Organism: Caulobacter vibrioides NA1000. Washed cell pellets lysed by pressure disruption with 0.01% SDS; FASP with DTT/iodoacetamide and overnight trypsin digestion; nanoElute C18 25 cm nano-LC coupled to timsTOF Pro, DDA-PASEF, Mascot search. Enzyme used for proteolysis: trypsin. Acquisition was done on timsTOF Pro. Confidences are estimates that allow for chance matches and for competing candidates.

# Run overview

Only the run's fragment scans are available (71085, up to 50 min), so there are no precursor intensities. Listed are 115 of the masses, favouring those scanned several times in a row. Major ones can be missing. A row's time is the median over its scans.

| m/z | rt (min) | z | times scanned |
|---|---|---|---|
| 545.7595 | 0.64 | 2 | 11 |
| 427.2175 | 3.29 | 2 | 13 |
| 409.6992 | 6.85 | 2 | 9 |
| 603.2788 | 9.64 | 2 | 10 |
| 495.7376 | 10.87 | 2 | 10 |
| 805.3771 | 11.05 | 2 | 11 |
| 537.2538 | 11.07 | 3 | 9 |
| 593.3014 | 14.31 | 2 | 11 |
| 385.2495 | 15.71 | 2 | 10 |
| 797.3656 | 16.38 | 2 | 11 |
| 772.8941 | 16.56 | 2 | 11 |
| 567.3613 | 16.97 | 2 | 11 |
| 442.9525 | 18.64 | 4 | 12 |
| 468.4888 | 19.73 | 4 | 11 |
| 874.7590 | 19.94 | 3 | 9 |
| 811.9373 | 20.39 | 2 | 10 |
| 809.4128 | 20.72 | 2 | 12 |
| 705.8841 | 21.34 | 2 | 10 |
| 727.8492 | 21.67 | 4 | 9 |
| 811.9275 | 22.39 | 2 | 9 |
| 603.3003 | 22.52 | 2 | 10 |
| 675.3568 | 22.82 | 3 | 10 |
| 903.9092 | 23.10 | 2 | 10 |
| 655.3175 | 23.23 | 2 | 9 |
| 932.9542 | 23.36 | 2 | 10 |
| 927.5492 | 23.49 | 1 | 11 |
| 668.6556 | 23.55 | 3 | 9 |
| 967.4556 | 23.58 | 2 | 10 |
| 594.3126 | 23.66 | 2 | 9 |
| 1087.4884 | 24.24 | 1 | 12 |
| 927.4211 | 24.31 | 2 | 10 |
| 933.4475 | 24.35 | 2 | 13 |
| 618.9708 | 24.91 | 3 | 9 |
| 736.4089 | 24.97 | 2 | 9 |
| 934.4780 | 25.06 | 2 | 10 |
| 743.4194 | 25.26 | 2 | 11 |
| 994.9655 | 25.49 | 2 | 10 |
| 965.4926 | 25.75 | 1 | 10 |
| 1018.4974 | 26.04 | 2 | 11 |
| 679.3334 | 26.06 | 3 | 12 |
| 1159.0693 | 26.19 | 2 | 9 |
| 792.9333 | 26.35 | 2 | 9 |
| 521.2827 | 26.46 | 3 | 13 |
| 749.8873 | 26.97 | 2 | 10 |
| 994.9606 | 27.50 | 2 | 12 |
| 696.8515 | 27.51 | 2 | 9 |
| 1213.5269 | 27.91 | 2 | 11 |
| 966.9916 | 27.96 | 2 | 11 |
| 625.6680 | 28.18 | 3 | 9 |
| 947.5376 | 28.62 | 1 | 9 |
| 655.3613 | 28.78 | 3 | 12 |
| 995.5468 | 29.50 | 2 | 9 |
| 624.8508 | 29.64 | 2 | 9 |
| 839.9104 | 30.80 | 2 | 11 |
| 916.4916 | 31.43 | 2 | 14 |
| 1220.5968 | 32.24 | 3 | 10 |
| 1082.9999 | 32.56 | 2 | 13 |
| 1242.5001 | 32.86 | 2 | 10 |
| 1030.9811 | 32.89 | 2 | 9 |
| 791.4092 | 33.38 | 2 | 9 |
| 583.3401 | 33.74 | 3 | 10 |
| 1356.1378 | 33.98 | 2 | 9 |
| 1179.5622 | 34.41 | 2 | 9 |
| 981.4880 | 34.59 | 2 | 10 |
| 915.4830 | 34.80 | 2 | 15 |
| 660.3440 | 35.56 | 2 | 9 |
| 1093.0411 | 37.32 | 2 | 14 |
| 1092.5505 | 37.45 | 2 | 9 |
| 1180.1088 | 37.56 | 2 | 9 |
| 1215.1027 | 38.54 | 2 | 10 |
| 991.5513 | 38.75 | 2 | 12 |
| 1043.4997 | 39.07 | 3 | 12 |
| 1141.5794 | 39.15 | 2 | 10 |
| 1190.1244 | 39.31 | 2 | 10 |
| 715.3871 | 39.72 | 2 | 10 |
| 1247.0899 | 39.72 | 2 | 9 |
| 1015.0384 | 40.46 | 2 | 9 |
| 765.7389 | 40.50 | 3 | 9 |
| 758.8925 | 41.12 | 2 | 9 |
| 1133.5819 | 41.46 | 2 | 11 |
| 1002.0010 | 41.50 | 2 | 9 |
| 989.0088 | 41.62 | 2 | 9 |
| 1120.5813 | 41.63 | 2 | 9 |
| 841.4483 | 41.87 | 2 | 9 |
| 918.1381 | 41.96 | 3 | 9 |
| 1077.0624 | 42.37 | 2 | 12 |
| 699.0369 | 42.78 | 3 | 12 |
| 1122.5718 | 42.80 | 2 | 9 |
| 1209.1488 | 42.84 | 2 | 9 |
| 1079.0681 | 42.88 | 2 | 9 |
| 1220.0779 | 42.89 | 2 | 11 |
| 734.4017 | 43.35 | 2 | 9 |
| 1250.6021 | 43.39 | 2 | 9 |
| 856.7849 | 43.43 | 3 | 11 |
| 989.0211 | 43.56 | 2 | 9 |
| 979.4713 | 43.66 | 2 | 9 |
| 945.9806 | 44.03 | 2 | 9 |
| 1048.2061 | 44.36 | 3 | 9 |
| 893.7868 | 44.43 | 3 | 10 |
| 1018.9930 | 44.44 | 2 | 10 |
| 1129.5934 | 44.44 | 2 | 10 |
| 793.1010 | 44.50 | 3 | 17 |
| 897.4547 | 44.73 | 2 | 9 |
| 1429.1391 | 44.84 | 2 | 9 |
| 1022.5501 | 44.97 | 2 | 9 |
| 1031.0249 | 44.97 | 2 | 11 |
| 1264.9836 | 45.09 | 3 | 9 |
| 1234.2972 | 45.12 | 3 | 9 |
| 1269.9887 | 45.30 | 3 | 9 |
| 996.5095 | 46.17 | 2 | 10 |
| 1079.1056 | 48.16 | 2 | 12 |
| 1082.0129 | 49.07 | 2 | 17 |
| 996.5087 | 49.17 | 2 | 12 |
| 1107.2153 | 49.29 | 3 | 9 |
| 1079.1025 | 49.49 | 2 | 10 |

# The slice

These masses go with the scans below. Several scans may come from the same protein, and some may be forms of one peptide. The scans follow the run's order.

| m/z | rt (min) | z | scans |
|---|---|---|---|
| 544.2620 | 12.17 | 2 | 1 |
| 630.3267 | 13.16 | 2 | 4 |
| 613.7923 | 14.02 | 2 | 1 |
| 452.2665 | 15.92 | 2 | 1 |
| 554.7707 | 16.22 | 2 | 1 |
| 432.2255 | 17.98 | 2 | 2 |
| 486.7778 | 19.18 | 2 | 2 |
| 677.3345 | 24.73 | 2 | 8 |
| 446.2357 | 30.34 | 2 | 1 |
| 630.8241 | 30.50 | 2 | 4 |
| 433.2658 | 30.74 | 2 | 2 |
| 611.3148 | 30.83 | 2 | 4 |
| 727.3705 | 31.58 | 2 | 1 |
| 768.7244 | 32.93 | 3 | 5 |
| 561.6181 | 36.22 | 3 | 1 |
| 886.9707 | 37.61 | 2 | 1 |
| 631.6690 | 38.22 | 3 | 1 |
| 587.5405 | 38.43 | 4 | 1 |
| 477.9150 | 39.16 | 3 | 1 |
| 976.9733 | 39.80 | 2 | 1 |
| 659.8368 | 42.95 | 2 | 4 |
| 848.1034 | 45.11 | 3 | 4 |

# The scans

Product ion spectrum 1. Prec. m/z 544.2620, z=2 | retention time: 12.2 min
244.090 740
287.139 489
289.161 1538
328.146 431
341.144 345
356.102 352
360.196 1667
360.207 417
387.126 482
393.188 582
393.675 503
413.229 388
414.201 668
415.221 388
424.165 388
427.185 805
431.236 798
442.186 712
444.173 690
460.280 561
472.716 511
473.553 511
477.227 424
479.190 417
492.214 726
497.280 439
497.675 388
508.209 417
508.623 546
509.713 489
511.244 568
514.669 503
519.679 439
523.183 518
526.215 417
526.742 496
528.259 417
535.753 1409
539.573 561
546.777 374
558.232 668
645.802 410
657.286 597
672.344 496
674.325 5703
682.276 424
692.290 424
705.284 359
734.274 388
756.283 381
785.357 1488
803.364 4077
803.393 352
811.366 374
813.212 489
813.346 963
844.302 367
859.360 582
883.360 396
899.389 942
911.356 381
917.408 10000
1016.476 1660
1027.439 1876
Best hit: LGNGYAYSSR
Confidence: possible
Identified fragments: y7-H2O++ at 393.19 | y7-NH3++ at 393.68 | parent-NH3++ at 535.75 | y7-H2O at 785.36 | y7 at 803.36 | y8-H2O at 899.39 | y8 at 917.41

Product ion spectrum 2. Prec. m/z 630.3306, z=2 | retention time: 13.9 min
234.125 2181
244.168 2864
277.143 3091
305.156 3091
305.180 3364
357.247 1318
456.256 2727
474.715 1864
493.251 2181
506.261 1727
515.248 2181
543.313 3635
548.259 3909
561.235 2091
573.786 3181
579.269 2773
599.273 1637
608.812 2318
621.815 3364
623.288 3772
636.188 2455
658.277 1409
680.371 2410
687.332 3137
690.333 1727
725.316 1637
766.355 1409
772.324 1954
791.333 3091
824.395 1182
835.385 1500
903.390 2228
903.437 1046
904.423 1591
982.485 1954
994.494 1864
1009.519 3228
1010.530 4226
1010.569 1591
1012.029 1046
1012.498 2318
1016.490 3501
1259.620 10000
Best hit: IHNQSHADIPK
Confidence: confident
Identified fragments: y2 at 244.17 | y3 at 357.25 | b4 at 493.25 | y5 at 543.31 | y10++ at 573.79 | parent-NH3++ at 621.82 | y6 at 680.37 | b9 at 1016.49

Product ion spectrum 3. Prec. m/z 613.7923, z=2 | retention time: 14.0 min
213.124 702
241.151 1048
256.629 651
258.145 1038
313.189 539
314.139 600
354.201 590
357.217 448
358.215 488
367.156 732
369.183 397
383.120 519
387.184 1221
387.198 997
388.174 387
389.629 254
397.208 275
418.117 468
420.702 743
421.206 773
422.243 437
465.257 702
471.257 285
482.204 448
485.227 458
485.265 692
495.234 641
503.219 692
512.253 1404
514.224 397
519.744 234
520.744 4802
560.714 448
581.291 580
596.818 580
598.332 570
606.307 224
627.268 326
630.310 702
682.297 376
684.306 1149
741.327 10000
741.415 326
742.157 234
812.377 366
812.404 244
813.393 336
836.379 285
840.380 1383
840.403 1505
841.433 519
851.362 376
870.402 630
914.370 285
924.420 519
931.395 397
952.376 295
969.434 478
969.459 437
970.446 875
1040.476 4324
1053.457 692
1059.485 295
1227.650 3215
Best hit: SVAEVGGDHAER
Confidence: confident
Identified fragments: b3 at 258.15 | b4-H2O at 369.18 | b4 at 387.18 | y8++ at 420.70 | y8++ isotope at 421.21 | y9++ at 485.23 | y4-NH3 at 495.23 | y4 at 512.25 | y10++ at 520.74 | y6 at 684.31 | y7 at 741.33 | y8 at 840.40 | y9 at 969.43 | y10 at 1040.48

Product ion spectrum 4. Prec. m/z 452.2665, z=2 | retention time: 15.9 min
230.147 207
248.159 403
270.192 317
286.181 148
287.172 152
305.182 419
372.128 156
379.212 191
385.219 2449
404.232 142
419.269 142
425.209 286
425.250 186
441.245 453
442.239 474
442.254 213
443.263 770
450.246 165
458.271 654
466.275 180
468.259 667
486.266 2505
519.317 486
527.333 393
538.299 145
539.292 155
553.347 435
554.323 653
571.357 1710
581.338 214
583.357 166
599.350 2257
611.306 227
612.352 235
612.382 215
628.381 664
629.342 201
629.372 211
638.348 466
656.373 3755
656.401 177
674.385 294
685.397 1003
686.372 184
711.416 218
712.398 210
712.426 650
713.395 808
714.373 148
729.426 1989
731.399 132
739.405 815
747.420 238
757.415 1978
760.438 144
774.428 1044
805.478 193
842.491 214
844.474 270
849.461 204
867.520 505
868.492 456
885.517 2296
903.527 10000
Best hit: RIDTLGTK
Confidence: confident
Identified fragments: y2-H2O at 230.15 | y2 at 248.16 | b2 at 270.19 | y3-H2O at 287.17 | y3 at 305.18 | b7++ at 379.21 | b3 at 385.22 | parent-H2O++ at 443.26 | a4 at 458.27 | b4-H2O at 468.26 | b4 at 486.27 | y5 at 519.32 | a5 at 571.36 | b5-H2O at 581.34 | b5 at 599.35 | a6 at 628.38 | b6 at 656.37 | a7 at 729.43 | b7-H2O at 739.41 | y7 at 747.42 | b7 at 757.42 | parent at 903.53

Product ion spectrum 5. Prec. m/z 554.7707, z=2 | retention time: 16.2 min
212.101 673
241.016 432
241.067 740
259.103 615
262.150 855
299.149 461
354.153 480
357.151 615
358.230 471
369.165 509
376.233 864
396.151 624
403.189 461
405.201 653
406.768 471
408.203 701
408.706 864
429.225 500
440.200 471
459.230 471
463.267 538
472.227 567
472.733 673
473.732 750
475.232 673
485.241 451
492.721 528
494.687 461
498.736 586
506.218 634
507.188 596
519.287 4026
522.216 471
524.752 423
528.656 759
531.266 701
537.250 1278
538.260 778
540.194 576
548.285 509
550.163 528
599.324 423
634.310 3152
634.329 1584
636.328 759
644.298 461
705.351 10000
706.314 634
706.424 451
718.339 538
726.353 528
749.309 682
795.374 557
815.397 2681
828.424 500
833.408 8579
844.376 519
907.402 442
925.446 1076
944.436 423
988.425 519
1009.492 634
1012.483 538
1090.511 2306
Best hit: FQQADGSVTR
Confidence: probable
Identified fragments: y8-H2O++ at 408.20 | y9-H2O++ at 472.23 | y9-H2O++ isotope at 472.73 | b4 at 475.23 | y5 at 519.29 | y6 at 634.31 | y7 at 705.35 | y8-H2O at 815.40 | y8 at 833.41 | y9-NH3 at 944.44

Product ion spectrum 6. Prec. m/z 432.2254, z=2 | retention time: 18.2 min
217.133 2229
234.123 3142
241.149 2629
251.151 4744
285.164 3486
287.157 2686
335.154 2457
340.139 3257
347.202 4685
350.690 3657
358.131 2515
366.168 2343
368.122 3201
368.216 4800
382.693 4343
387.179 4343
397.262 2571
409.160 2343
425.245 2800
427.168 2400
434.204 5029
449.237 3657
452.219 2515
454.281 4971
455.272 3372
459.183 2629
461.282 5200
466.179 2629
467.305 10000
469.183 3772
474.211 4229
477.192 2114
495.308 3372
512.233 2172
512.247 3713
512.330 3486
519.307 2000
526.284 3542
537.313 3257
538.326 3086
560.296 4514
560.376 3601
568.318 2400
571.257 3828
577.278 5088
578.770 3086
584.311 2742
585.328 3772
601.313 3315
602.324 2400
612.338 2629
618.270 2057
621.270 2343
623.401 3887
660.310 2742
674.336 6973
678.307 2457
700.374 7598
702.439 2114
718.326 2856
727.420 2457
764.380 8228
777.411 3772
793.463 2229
Best hit: VYM[Oxidation]GHLK
Confidence: probable
Identified fragments: y6++ at 382.69 | y3 at 397.26 | y4 at 454.28 | y5 at 601.31 | y6 at 764.38
Probable second peptide in the scan: RQPLKPEIC[Carbamidomethyl]R (3+), giving y2 at 335.15 | b4 at 495.31 | y4 at 577.28 | b5 at 623.40 | y5 at 674.34

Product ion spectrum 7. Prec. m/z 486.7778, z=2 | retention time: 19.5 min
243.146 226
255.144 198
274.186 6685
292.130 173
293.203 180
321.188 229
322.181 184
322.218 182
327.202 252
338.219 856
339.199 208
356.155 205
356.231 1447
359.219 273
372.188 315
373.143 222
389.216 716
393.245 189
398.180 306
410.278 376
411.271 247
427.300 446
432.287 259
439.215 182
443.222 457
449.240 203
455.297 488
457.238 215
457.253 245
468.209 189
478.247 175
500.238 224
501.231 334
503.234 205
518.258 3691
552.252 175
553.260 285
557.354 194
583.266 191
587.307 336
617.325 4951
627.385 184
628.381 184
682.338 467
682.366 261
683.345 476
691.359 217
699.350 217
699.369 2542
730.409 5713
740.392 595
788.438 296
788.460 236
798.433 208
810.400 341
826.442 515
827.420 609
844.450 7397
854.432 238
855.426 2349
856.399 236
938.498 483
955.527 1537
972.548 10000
Best hit: KNLVEDVR
Confidence: confident
Identified fragments: b2 at 243.15 | y2 at 274.19 | int. NLV at 327.20 | b3-H2O at 338.22 | b3-NH3 at 339.20 | b3 at 356.23 | y3-NH3 at 372.19 | y3 at 389.22 | a4 at 427.30 | b4 at 455.30 | y4-H2O at 500.24 | y4-NH3 at 501.23 | y4 at 518.26 | y5 at 617.33 | b6-NH3 at 682.34 | b6 at 699.37 | y6 at 730.41 | b7 at 798.43 | y7-H2O at 826.44 | y7-NH3 at 827.42 | y7 at 844.45 | parent at 972.55

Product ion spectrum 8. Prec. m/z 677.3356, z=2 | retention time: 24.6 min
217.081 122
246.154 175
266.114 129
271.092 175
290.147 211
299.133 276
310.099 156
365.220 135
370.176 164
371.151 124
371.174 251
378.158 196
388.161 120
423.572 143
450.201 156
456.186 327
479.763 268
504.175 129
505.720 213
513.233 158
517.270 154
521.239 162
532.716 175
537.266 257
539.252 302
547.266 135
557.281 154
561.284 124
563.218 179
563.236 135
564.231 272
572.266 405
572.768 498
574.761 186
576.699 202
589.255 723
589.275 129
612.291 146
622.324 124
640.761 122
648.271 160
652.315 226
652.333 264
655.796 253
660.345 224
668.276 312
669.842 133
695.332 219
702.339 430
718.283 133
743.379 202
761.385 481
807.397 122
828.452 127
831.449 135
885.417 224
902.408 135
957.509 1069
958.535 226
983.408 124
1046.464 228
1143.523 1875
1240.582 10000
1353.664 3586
Best hit: IPPGSEALPSDDR
Confidence: confident
Identified fragments: int. SE at 217.08 | y2 at 290.15 | b4 at 365.22 | y11++ at 572.27 | y11++ isotope at 572.77 | y5 at 589.26 | y12-NH3++ at 612.29 | b7 at 652.33 | y6 at 702.34 | y8 at 902.41 | y10 at 1046.46 | y11 at 1143.52 | y12 at 1240.58 | parent at 1353.66

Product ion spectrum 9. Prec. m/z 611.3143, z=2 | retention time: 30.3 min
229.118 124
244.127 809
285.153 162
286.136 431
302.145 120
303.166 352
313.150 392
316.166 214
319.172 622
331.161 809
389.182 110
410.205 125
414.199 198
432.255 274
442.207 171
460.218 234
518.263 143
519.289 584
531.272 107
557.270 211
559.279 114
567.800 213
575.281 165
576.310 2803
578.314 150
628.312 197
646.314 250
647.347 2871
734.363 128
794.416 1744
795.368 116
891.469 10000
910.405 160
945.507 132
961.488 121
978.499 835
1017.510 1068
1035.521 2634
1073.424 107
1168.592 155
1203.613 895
Best hit: SVGSPFAGSISGR
Confidence: confident
Identified fragments: b3 at 244.13 | y3-NH3 at 302.15 | a4 at 303.17 | b4-H2O at 313.15 | int. PFA at 316.17 | y3 at 319.17 | b4 at 331.16 | int. GSPF at 389.18 | b5-H2O at 410.21 | y4 at 432.26 | int. PFAGS at 460.22 | y11++ at 518.26 | y5 at 519.29 | b6-H2O at 557.27 | y6-NH3 at 559.28 | y12++ at 567.80 | b6 at 575.28 | y6 at 576.31 | b7-H2O at 628.31 | b7 at 646.31 | y7 at 647.35 | y8 at 794.42 | y9 at 891.47 | y10 at 978.50 | y11-H2O at 1017.51 | y11 at 1035.52

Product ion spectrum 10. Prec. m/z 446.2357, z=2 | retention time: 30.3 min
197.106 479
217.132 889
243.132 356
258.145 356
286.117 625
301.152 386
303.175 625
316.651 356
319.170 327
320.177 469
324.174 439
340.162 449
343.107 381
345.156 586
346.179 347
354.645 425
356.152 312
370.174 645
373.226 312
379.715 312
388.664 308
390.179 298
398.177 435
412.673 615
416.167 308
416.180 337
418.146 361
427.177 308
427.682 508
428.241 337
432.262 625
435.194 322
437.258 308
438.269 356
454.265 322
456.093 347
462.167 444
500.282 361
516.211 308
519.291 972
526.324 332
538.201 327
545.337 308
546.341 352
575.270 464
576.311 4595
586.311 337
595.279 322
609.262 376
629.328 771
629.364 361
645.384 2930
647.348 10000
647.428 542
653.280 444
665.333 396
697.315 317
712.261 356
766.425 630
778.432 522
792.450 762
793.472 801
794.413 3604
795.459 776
Compared with scan 9, this peptide measures about 330.16 Da lighter. The peaks in common include that scan's y3, y4, y5, y6, y7 and y8.
Best hit: PFAGSISGR
Confidence: confident
Identified fragments: a2 at 217.13 | int. GSI at 258.15 | y3 at 319.17 | y7++ at 324.17 | y4 at 432.26 | y5 at 519.29 | y6 at 576.31 | y7-H2O at 629.33 | y7 at 647.35 | y8 at 794.41

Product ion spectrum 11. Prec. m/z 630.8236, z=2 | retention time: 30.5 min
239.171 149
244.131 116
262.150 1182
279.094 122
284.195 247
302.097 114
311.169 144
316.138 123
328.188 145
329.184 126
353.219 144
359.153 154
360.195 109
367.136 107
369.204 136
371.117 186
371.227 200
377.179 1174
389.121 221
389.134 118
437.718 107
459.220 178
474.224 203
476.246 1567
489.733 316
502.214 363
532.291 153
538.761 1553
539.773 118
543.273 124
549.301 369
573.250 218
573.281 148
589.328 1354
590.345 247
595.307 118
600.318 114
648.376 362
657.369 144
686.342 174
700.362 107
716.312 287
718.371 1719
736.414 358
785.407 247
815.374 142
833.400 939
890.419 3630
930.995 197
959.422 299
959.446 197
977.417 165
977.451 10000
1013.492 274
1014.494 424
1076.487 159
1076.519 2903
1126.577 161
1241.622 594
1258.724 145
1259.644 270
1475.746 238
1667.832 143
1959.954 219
Best hit: ALVSGDELVDSR
Confidence: confident
Identified fragments: int. VSG at 244.13 | y2 at 262.15 | b3 at 284.20 | int. GDE at 302.10 | int. LVD at 328.19 | b4-H2O at 353.22 | int. VSGD at 359.15 | b4 at 371.23 | y3 at 377.18 | y4-NH3 at 459.22 | y4 at 476.25 | y10++ at 538.76 | b6 at 543.27 | y5 at 589.33 | y11++ at 595.31 | y6-H2O at 700.36 | y6 at 718.37 | b8 at 785.41 | y7-H2O at 815.37 | y7 at 833.40 | y8 at 890.42 | y9-H2O at 959.45 | y9 at 977.45 | y10 at 1076.52

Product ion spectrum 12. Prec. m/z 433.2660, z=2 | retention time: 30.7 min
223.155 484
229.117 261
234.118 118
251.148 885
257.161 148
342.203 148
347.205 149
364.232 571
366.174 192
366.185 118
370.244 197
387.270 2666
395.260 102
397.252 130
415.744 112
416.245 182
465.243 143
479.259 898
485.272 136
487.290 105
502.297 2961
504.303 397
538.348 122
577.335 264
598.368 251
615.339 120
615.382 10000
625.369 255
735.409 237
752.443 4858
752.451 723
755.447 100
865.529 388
Best hit: HLIDVLR
Confidence: probable
Identified fragments: a2 at 223.16 | int. ID at 229.12 | b2 at 251.15 | int. LID at 342.20 | b3 at 364.23 | y3-NH3 at 370.24 | y3 at 387.27 | b4 at 479.26 | y4-NH3 at 485.27 | y4 at 502.30 | y5 at 615.38

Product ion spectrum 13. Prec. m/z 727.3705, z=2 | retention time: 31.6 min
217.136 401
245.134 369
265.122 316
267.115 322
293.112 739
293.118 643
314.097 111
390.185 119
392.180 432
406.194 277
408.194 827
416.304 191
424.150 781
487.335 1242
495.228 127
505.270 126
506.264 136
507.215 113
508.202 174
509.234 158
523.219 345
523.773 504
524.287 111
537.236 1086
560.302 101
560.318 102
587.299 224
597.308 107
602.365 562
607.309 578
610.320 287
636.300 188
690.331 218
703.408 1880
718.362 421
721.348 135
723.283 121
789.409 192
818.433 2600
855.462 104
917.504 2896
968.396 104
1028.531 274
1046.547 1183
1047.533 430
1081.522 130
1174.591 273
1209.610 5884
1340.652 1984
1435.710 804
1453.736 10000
Best hit: LMYEVDTDALRK
Confidence: confident
Identified fragments: a2 at 217.14 | b2 at 245.13 | int. YE at 293.11 | b3-H2O at 390.19 | int. YEV at 392.18 | b3 at 408.19 | int. MYE at 424.15 | y4 at 487.34 | int. MYEV at 523.22 | y9++ at 523.77 | b4 at 537.24 | y5 at 602.37 | b5 at 636.30 | y6 at 703.41 | parent-H2O++ at 718.36 | y7 at 818.43 | y8 at 917.50 | y9-H2O at 1028.53 | y9 at 1046.55 | y10 at 1209.61 | y11 at 1340.65 | parent at 1453.74

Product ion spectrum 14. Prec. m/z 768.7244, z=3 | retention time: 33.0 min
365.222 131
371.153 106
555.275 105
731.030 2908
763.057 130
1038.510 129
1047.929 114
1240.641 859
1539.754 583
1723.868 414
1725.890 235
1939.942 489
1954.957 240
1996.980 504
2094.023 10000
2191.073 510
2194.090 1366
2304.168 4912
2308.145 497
Relative to scan 8, this peptide measures about 950.49 Da heavier. The peaks in common include scan 8's b4. Moved by the same mass: scan 8's y2 to 1240.64 (y10 here), y5 to 1539.75 (y13 here), y10 to 1996.98 (y18 here), y11 to 2094.02 (y19 here), y12 to 2191.07 (y20 here).
Best hit: IPPGSEALPSDDRYQAAYVVR
Confidence: probable
Identified fragments: b4 at 365.22 | int. PGSE at 371.15 | int. PGSEAL at 555.28 | y20+++ at 731.03 | parent-NH3+++ at 763.06 | y19-H2O++ at 1038.51 | y10 at 1240.64 | y13 at 1539.75 | y15 at 1723.87 | y17 at 1939.94 | y18 at 1996.98 | y19 at 2094.02 | y20 at 2191.07 | parent at 2304.17

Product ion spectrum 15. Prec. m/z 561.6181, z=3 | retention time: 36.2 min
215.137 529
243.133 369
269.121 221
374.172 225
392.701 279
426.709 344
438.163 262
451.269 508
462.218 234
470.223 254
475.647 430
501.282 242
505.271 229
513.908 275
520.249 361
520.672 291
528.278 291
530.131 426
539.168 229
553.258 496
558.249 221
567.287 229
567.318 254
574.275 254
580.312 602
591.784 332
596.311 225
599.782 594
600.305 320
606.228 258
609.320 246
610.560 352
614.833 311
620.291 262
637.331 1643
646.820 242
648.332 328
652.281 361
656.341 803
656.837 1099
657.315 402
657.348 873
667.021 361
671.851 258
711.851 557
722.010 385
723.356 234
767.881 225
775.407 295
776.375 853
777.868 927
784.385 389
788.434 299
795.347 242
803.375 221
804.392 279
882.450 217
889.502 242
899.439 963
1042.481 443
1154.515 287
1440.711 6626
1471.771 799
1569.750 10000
Best hit: IEEIREEFGEYLR
Confidence: confident
Identified fragments: a2 at 215.14 | b2 at 243.13 | y6++ at 392.70 | y3 at 451.27 | int. EEIR at 528.28 | y4 at 580.31 | y5 at 637.33 | y10++ at 656.34 | y10++ isotope at 656.84 | y11-H2O++ at 711.85 | y12-H2O++ at 776.38 | y6 at 784.39 | b7 at 899.44 | y8 at 1042.48 | y11 at 1440.71 | y12 at 1569.75

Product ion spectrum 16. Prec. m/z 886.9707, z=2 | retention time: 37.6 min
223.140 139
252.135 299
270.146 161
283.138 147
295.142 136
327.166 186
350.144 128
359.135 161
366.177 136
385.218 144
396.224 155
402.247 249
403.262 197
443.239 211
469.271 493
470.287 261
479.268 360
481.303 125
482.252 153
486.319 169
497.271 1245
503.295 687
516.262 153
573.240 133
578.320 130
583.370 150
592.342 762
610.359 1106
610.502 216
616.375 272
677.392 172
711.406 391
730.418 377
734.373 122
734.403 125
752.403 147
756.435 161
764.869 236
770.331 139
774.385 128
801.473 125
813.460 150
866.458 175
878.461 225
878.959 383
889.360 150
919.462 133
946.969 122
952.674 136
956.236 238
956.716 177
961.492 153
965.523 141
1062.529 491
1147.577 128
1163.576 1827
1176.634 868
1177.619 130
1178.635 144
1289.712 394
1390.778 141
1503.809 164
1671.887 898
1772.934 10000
Best hit: TPAGGLITTC[Carbamidomethyl]ANLTNLR
Confidence: confident
Identified fragments: b3-H2O at 252.14 | b3 at 270.15 | int. PAGG at 283.14 | b4 at 327.17 | b5-H2O at 366.18 | y3-NH3 at 385.22 | int. PAGGL at 396.22 | y3 at 402.25 | b6-H2O at 479.27 | b6 at 497.27 | y4 at 503.30 | b7-H2O at 592.34 | b7 at 610.36 | y5 at 616.38 | b8 at 711.41 | y6 at 730.42 | y14++ at 752.40 | y7 at 801.47 | parent-NH3++ at 878.46 | parent-NH3++ isotope at 878.96 | y8 at 961.49 | y9 at 1062.53 | y10 at 1163.58 | y14 at 1503.81 | y16 at 1671.89 | parent at 1772.93

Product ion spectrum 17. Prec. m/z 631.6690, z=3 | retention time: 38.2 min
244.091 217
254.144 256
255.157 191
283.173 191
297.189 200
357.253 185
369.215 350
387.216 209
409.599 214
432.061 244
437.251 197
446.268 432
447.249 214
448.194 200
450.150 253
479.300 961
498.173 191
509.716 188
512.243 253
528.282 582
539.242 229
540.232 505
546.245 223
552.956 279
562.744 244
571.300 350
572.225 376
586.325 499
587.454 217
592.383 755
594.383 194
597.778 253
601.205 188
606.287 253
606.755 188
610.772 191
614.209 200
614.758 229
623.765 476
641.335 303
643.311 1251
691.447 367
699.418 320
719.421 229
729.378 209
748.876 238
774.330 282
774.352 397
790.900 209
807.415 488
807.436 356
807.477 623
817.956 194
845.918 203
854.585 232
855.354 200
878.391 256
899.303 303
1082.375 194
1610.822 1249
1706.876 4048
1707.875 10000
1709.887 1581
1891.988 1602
Best hit: GKPPGLYDMQDVLGFKK
Confidence: probable
Identified fragments: b3 at 283.17 | b5 at 437.25 | y4 at 479.30 | int. PPGLY at 528.28 | y5 at 592.38 | int. PPGLYD at 643.31 | y6 at 691.45 | y13-NH3++ at 748.88 | y15-NH3++ at 845.92 | y14 at 1610.82 | y15 at 1707.88

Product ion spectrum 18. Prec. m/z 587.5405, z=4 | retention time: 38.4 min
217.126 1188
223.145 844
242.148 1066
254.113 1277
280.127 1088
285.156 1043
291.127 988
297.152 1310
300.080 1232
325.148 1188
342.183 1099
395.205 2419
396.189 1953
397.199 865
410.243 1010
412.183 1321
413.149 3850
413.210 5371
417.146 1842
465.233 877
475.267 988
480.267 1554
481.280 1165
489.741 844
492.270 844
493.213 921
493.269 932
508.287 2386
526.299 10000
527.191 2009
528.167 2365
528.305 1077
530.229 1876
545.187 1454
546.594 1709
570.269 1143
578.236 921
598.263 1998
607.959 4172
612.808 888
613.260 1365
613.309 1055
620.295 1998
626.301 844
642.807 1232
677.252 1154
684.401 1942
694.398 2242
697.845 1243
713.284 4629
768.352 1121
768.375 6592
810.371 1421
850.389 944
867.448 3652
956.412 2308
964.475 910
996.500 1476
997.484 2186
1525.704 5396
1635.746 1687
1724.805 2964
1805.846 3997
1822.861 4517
Best hit: QAAAALPAQDWDIEVFEAHHK
Confidence: confident
Identified fragments: b3-NH3 at 254.11 | int. AAAA at 285.16 | b4-NH3 at 325.15 | b4 at 342.18 | b5-H2O at 395.21 | b5-NH3 at 396.19 | int. LPAQ at 410.24 | int. PAQD at 412.18 | b5 at 413.21 | y8-H2O++ at 489.74 | y4 at 492.27 | b6-H2O at 508.29 | b6 at 526.30 | int. DWDI at 530.23 | int. PAQDW at 598.26 | y15+++ at 607.96 | y10++ at 612.81 | y10++ isotope at 613.31 | b8 at 694.40 | y6 at 768.38 | y7 at 867.45 | y8 at 996.50 | y12 at 1525.70 | y13-H2O at 1635.75 | y14 at 1724.81

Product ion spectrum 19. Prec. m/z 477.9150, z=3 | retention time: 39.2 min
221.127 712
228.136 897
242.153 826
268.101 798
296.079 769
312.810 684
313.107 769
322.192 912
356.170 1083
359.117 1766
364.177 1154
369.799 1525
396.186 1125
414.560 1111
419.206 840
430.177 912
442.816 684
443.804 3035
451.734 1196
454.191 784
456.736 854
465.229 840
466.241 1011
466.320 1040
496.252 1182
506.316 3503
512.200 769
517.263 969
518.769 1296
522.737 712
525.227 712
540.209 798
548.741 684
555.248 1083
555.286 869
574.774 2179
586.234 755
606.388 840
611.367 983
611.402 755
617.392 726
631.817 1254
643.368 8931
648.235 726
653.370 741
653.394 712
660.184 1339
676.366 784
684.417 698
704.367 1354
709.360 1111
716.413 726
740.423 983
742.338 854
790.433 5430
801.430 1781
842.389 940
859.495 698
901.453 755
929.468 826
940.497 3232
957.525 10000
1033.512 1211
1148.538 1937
Best hit: IGIDDQFHFALR
Confidence: probable
Identified fragments: y5++ at 322.19 | int. HFA at 356.17 | int. DDQ at 359.12 | y4 at 506.32 | y8++ at 517.26 | y9++ at 574.77 | y5 at 643.37 | y6 at 790.43 | y7-NH3 at 901.45 | y8 at 1033.51 | y9 at 1148.54

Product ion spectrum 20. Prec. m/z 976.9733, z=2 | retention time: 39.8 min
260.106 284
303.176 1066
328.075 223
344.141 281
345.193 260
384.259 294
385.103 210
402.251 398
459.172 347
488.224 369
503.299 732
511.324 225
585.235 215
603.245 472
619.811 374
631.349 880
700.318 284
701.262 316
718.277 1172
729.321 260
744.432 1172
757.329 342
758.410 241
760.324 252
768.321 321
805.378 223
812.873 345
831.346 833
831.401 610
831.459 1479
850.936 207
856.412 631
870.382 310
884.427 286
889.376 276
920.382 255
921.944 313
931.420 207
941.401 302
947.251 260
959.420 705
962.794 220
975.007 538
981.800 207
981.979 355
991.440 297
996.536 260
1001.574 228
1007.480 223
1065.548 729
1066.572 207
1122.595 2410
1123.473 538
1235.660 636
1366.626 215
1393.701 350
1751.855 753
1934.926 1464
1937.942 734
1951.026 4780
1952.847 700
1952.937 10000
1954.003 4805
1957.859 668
Best hit: AMGLDDDLGAYSLQTVGAR
Confidence: confident
Identified fragments: b3 at 260.11 | y3 at 303.18 | y4 at 402.25 | int. LDDD at 459.17 | b5 at 488.22 | y5 at 503.30 | b6-H2O at 585.24 | b6 at 603.25 | y6 at 631.35 | b7 at 718.28 | y7 at 744.43 | b8 at 831.35 | y8 at 831.46 | b9-H2O at 870.38 | a10 at 931.42 | b10-H2O at 941.40 | b10 at 959.42 | y10 at 1065.55 | y11 at 1122.60 | y12 at 1235.66 | parent at 1952.94

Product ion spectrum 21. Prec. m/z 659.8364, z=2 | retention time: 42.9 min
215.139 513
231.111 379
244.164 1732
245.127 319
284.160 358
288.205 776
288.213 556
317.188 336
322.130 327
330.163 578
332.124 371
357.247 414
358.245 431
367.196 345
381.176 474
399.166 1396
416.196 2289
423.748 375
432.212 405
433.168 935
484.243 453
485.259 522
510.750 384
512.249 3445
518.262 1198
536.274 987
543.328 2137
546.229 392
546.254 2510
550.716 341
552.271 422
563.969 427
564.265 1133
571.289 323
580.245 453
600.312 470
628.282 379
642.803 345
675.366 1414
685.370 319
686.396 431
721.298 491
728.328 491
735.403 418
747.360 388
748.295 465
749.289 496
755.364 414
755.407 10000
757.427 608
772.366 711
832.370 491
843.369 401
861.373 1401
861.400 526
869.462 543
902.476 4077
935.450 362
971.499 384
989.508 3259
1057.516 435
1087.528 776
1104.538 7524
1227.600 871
Best hit: TLDSFPDWLPK
Confidence: confident
Identified fragments: b2 at 215.14 | y2 at 244.16 | int. FP at 245.13 | b3 at 330.16 | y3 at 357.25 | int. PDW at 399.17 | int. PDWL at 512.25 | a5 at 536.27 | y4 at 543.33 | b5-H2O at 546.25 | b5 at 564.27 | y10-H2O++ at 600.31 | y6 at 755.41 | y7 at 902.48 | y8-H2O at 971.50 | y8 at 989.51 | y9 at 1104.54

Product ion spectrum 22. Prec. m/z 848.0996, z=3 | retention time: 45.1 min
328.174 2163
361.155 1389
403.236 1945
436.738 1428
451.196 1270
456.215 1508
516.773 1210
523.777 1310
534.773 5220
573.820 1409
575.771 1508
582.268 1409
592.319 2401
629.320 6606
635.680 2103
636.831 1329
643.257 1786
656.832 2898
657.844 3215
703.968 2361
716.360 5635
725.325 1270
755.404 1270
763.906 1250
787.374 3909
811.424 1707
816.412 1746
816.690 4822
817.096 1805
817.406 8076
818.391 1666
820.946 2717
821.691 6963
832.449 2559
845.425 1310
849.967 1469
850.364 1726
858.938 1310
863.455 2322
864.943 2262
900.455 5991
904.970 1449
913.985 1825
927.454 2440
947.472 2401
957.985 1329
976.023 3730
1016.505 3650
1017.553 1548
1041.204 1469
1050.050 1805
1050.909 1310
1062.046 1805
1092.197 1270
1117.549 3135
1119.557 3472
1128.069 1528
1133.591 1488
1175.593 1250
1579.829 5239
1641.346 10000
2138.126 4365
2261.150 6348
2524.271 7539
Best hit: RDPAFAEIPALMLTAQTSPEDIR
Confidence: confident
Identified fragments: y3 at 403.24 | b10++ at 534.77 | y5 at 629.32 | b12++ at 656.83 | y6 at 716.36 | b14-NH3++ at 755.40 | b14++ at 763.91 | b7 at 787.37 | y7 at 817.41 | b16++ at 863.46 | b8 at 900.46 | b17-H2O++ at 904.97 | b17++ at 913.99 | y8-H2O at 927.45 | y9 at 1016.51 | b20-NH3++ at 1062.05 | y10 at 1117.55 | b21-NH3++ at 1119.56 | b21++ at 1128.07 | b22-H2O++ at 1175.59 | b15-H2O at 1579.83

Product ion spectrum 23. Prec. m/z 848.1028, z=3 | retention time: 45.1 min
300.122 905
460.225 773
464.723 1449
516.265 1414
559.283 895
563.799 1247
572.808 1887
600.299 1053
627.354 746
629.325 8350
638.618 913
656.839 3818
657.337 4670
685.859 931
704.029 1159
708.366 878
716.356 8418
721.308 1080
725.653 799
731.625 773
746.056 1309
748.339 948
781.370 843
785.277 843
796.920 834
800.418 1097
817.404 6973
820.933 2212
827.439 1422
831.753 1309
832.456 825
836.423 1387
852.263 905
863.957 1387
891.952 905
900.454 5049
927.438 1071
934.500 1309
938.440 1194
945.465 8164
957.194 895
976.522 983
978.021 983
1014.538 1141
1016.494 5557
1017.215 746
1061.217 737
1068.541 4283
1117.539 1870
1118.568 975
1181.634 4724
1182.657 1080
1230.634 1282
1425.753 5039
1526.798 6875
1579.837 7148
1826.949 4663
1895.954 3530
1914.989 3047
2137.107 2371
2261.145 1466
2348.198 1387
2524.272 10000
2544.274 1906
The same precursor as scan 22 and at about the same time. Recurring here: that scan's b8, b12++, y5, y6, y7, y9 and y10.
Best hit: RDPAFAEIPALMLTAQTSPEDIR
Confidence: probable
Identified fragments: y8-NH3++ at 464.72 | y10++ at 559.28 | int. PALMLT at 627.35 | y5 at 629.33 | b12++ at 656.84 | b12++ isotope at 657.34 | y6 at 716.36 | y7 at 817.40 | b8 at 900.45 | y8 at 945.47 | y9 at 1016.49 | b10 at 1068.54 | y10 at 1117.54 | b11 at 1181.63 | y11 at 1230.63 | b13 at 1425.75 | b14 at 1526.80 | b15-H2O at 1579.84 | b17 at 1826.95 | b18-H2O at 1895.95

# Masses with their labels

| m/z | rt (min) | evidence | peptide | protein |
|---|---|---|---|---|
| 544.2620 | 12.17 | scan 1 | LGNGYAYSSR (uncertain) | Tryptophan halogenase (A0A0H3CAY9), if the peptide is right |
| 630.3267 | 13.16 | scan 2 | IHNQSHADIPK | Alpha-glucosidase (A0A0H3CAH1) |
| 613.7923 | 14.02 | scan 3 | SVAEVGGDHAER | Alpha-glucosidase (A0A0H3CAH1) |
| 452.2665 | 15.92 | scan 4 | RIDTLGTK | secD |
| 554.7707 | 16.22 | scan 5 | FQQADGSVTR | Sensory/regulatory protein RpfC (A0A0H3CBU6) |
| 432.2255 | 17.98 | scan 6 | VYM[Oxidation]GHLK | Glucosyltransferase (A0A0H3C602) |
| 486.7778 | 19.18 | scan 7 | KNLVEDVR | secD |
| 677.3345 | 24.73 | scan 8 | IPPGSEALPSDDR | secD |
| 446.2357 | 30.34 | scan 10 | PFAGSISGR | secD |
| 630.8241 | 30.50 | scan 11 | ALVSGDELVDSR | secD |
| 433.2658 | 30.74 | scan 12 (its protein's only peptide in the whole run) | HLIDVLR | LuxR family transcriptional regulator (A0A258CR68) (rests on one peptide) |
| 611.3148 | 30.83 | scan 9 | SVGSPFAGSISGR | secD |
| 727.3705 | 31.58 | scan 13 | LMYEVDTDALRK | secD |
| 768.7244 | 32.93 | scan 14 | IPPGSEALPSDDRYQAAYVVR | secD |
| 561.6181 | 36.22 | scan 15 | IEEIREEFGEYLR | Sensory/regulatory protein RpfC (A0A0H3CBU6) |
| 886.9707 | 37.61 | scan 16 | TPAGGLITTC[Carbamidomethyl]ANLTNLR | Sensory/regulatory protein RpfC (A0A0H3CBU6) |
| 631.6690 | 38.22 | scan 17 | GKPPGLYDMQDVLGFKK | dapB |
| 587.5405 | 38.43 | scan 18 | QAAAALPAQDWDIEVFEAHHK | dapB |
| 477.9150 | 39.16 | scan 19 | IGIDDQFHFALR | ftsW |
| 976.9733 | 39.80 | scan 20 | AMGLDDDLGAYSLQTVGAR | Tryptophan halogenase (A0A0H3CAY9) |
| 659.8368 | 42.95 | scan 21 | TLDSFPDWLPK | secD |
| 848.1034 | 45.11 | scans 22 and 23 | RDPAFAEIPALMLTAQTSPEDIR | Two-component receiver domain protein (A0A0H3C5W1) |

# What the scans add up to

- Scans 2 and 3: 2 peptides of Alpha-glucosidase (CCNA_02368, A0A0H3CAH1). These scans cover residues 254-264 and 281-292 of its 547 residues.
- Scans 4, 7, 8, 9, 10, 11, 13, 14 and 21: 9 peptides of Protein translocase subunit SecD (secD, A0A0H3C9Q4). These scans cover residues 32-42, 57-68, 72-79, 119-131, 170-177, 231-251 and 254-265 of its 532 residues.
- Scans 5, 15 and 16: 3 peptides of Sensory/regulatory protein RpfC (CCNA_02945, A0A0H3CBU6). These scans cover residues 96-108, 114-130 and 452-461 of its 653 residues.
- Scans 17 and 18: 2 peptides of 4-hydroxy-tetrahydrodipicolinate reductase (dapB, Q9A2L1). These scans cover residues 126-146 and 241-257 of its 257 residues.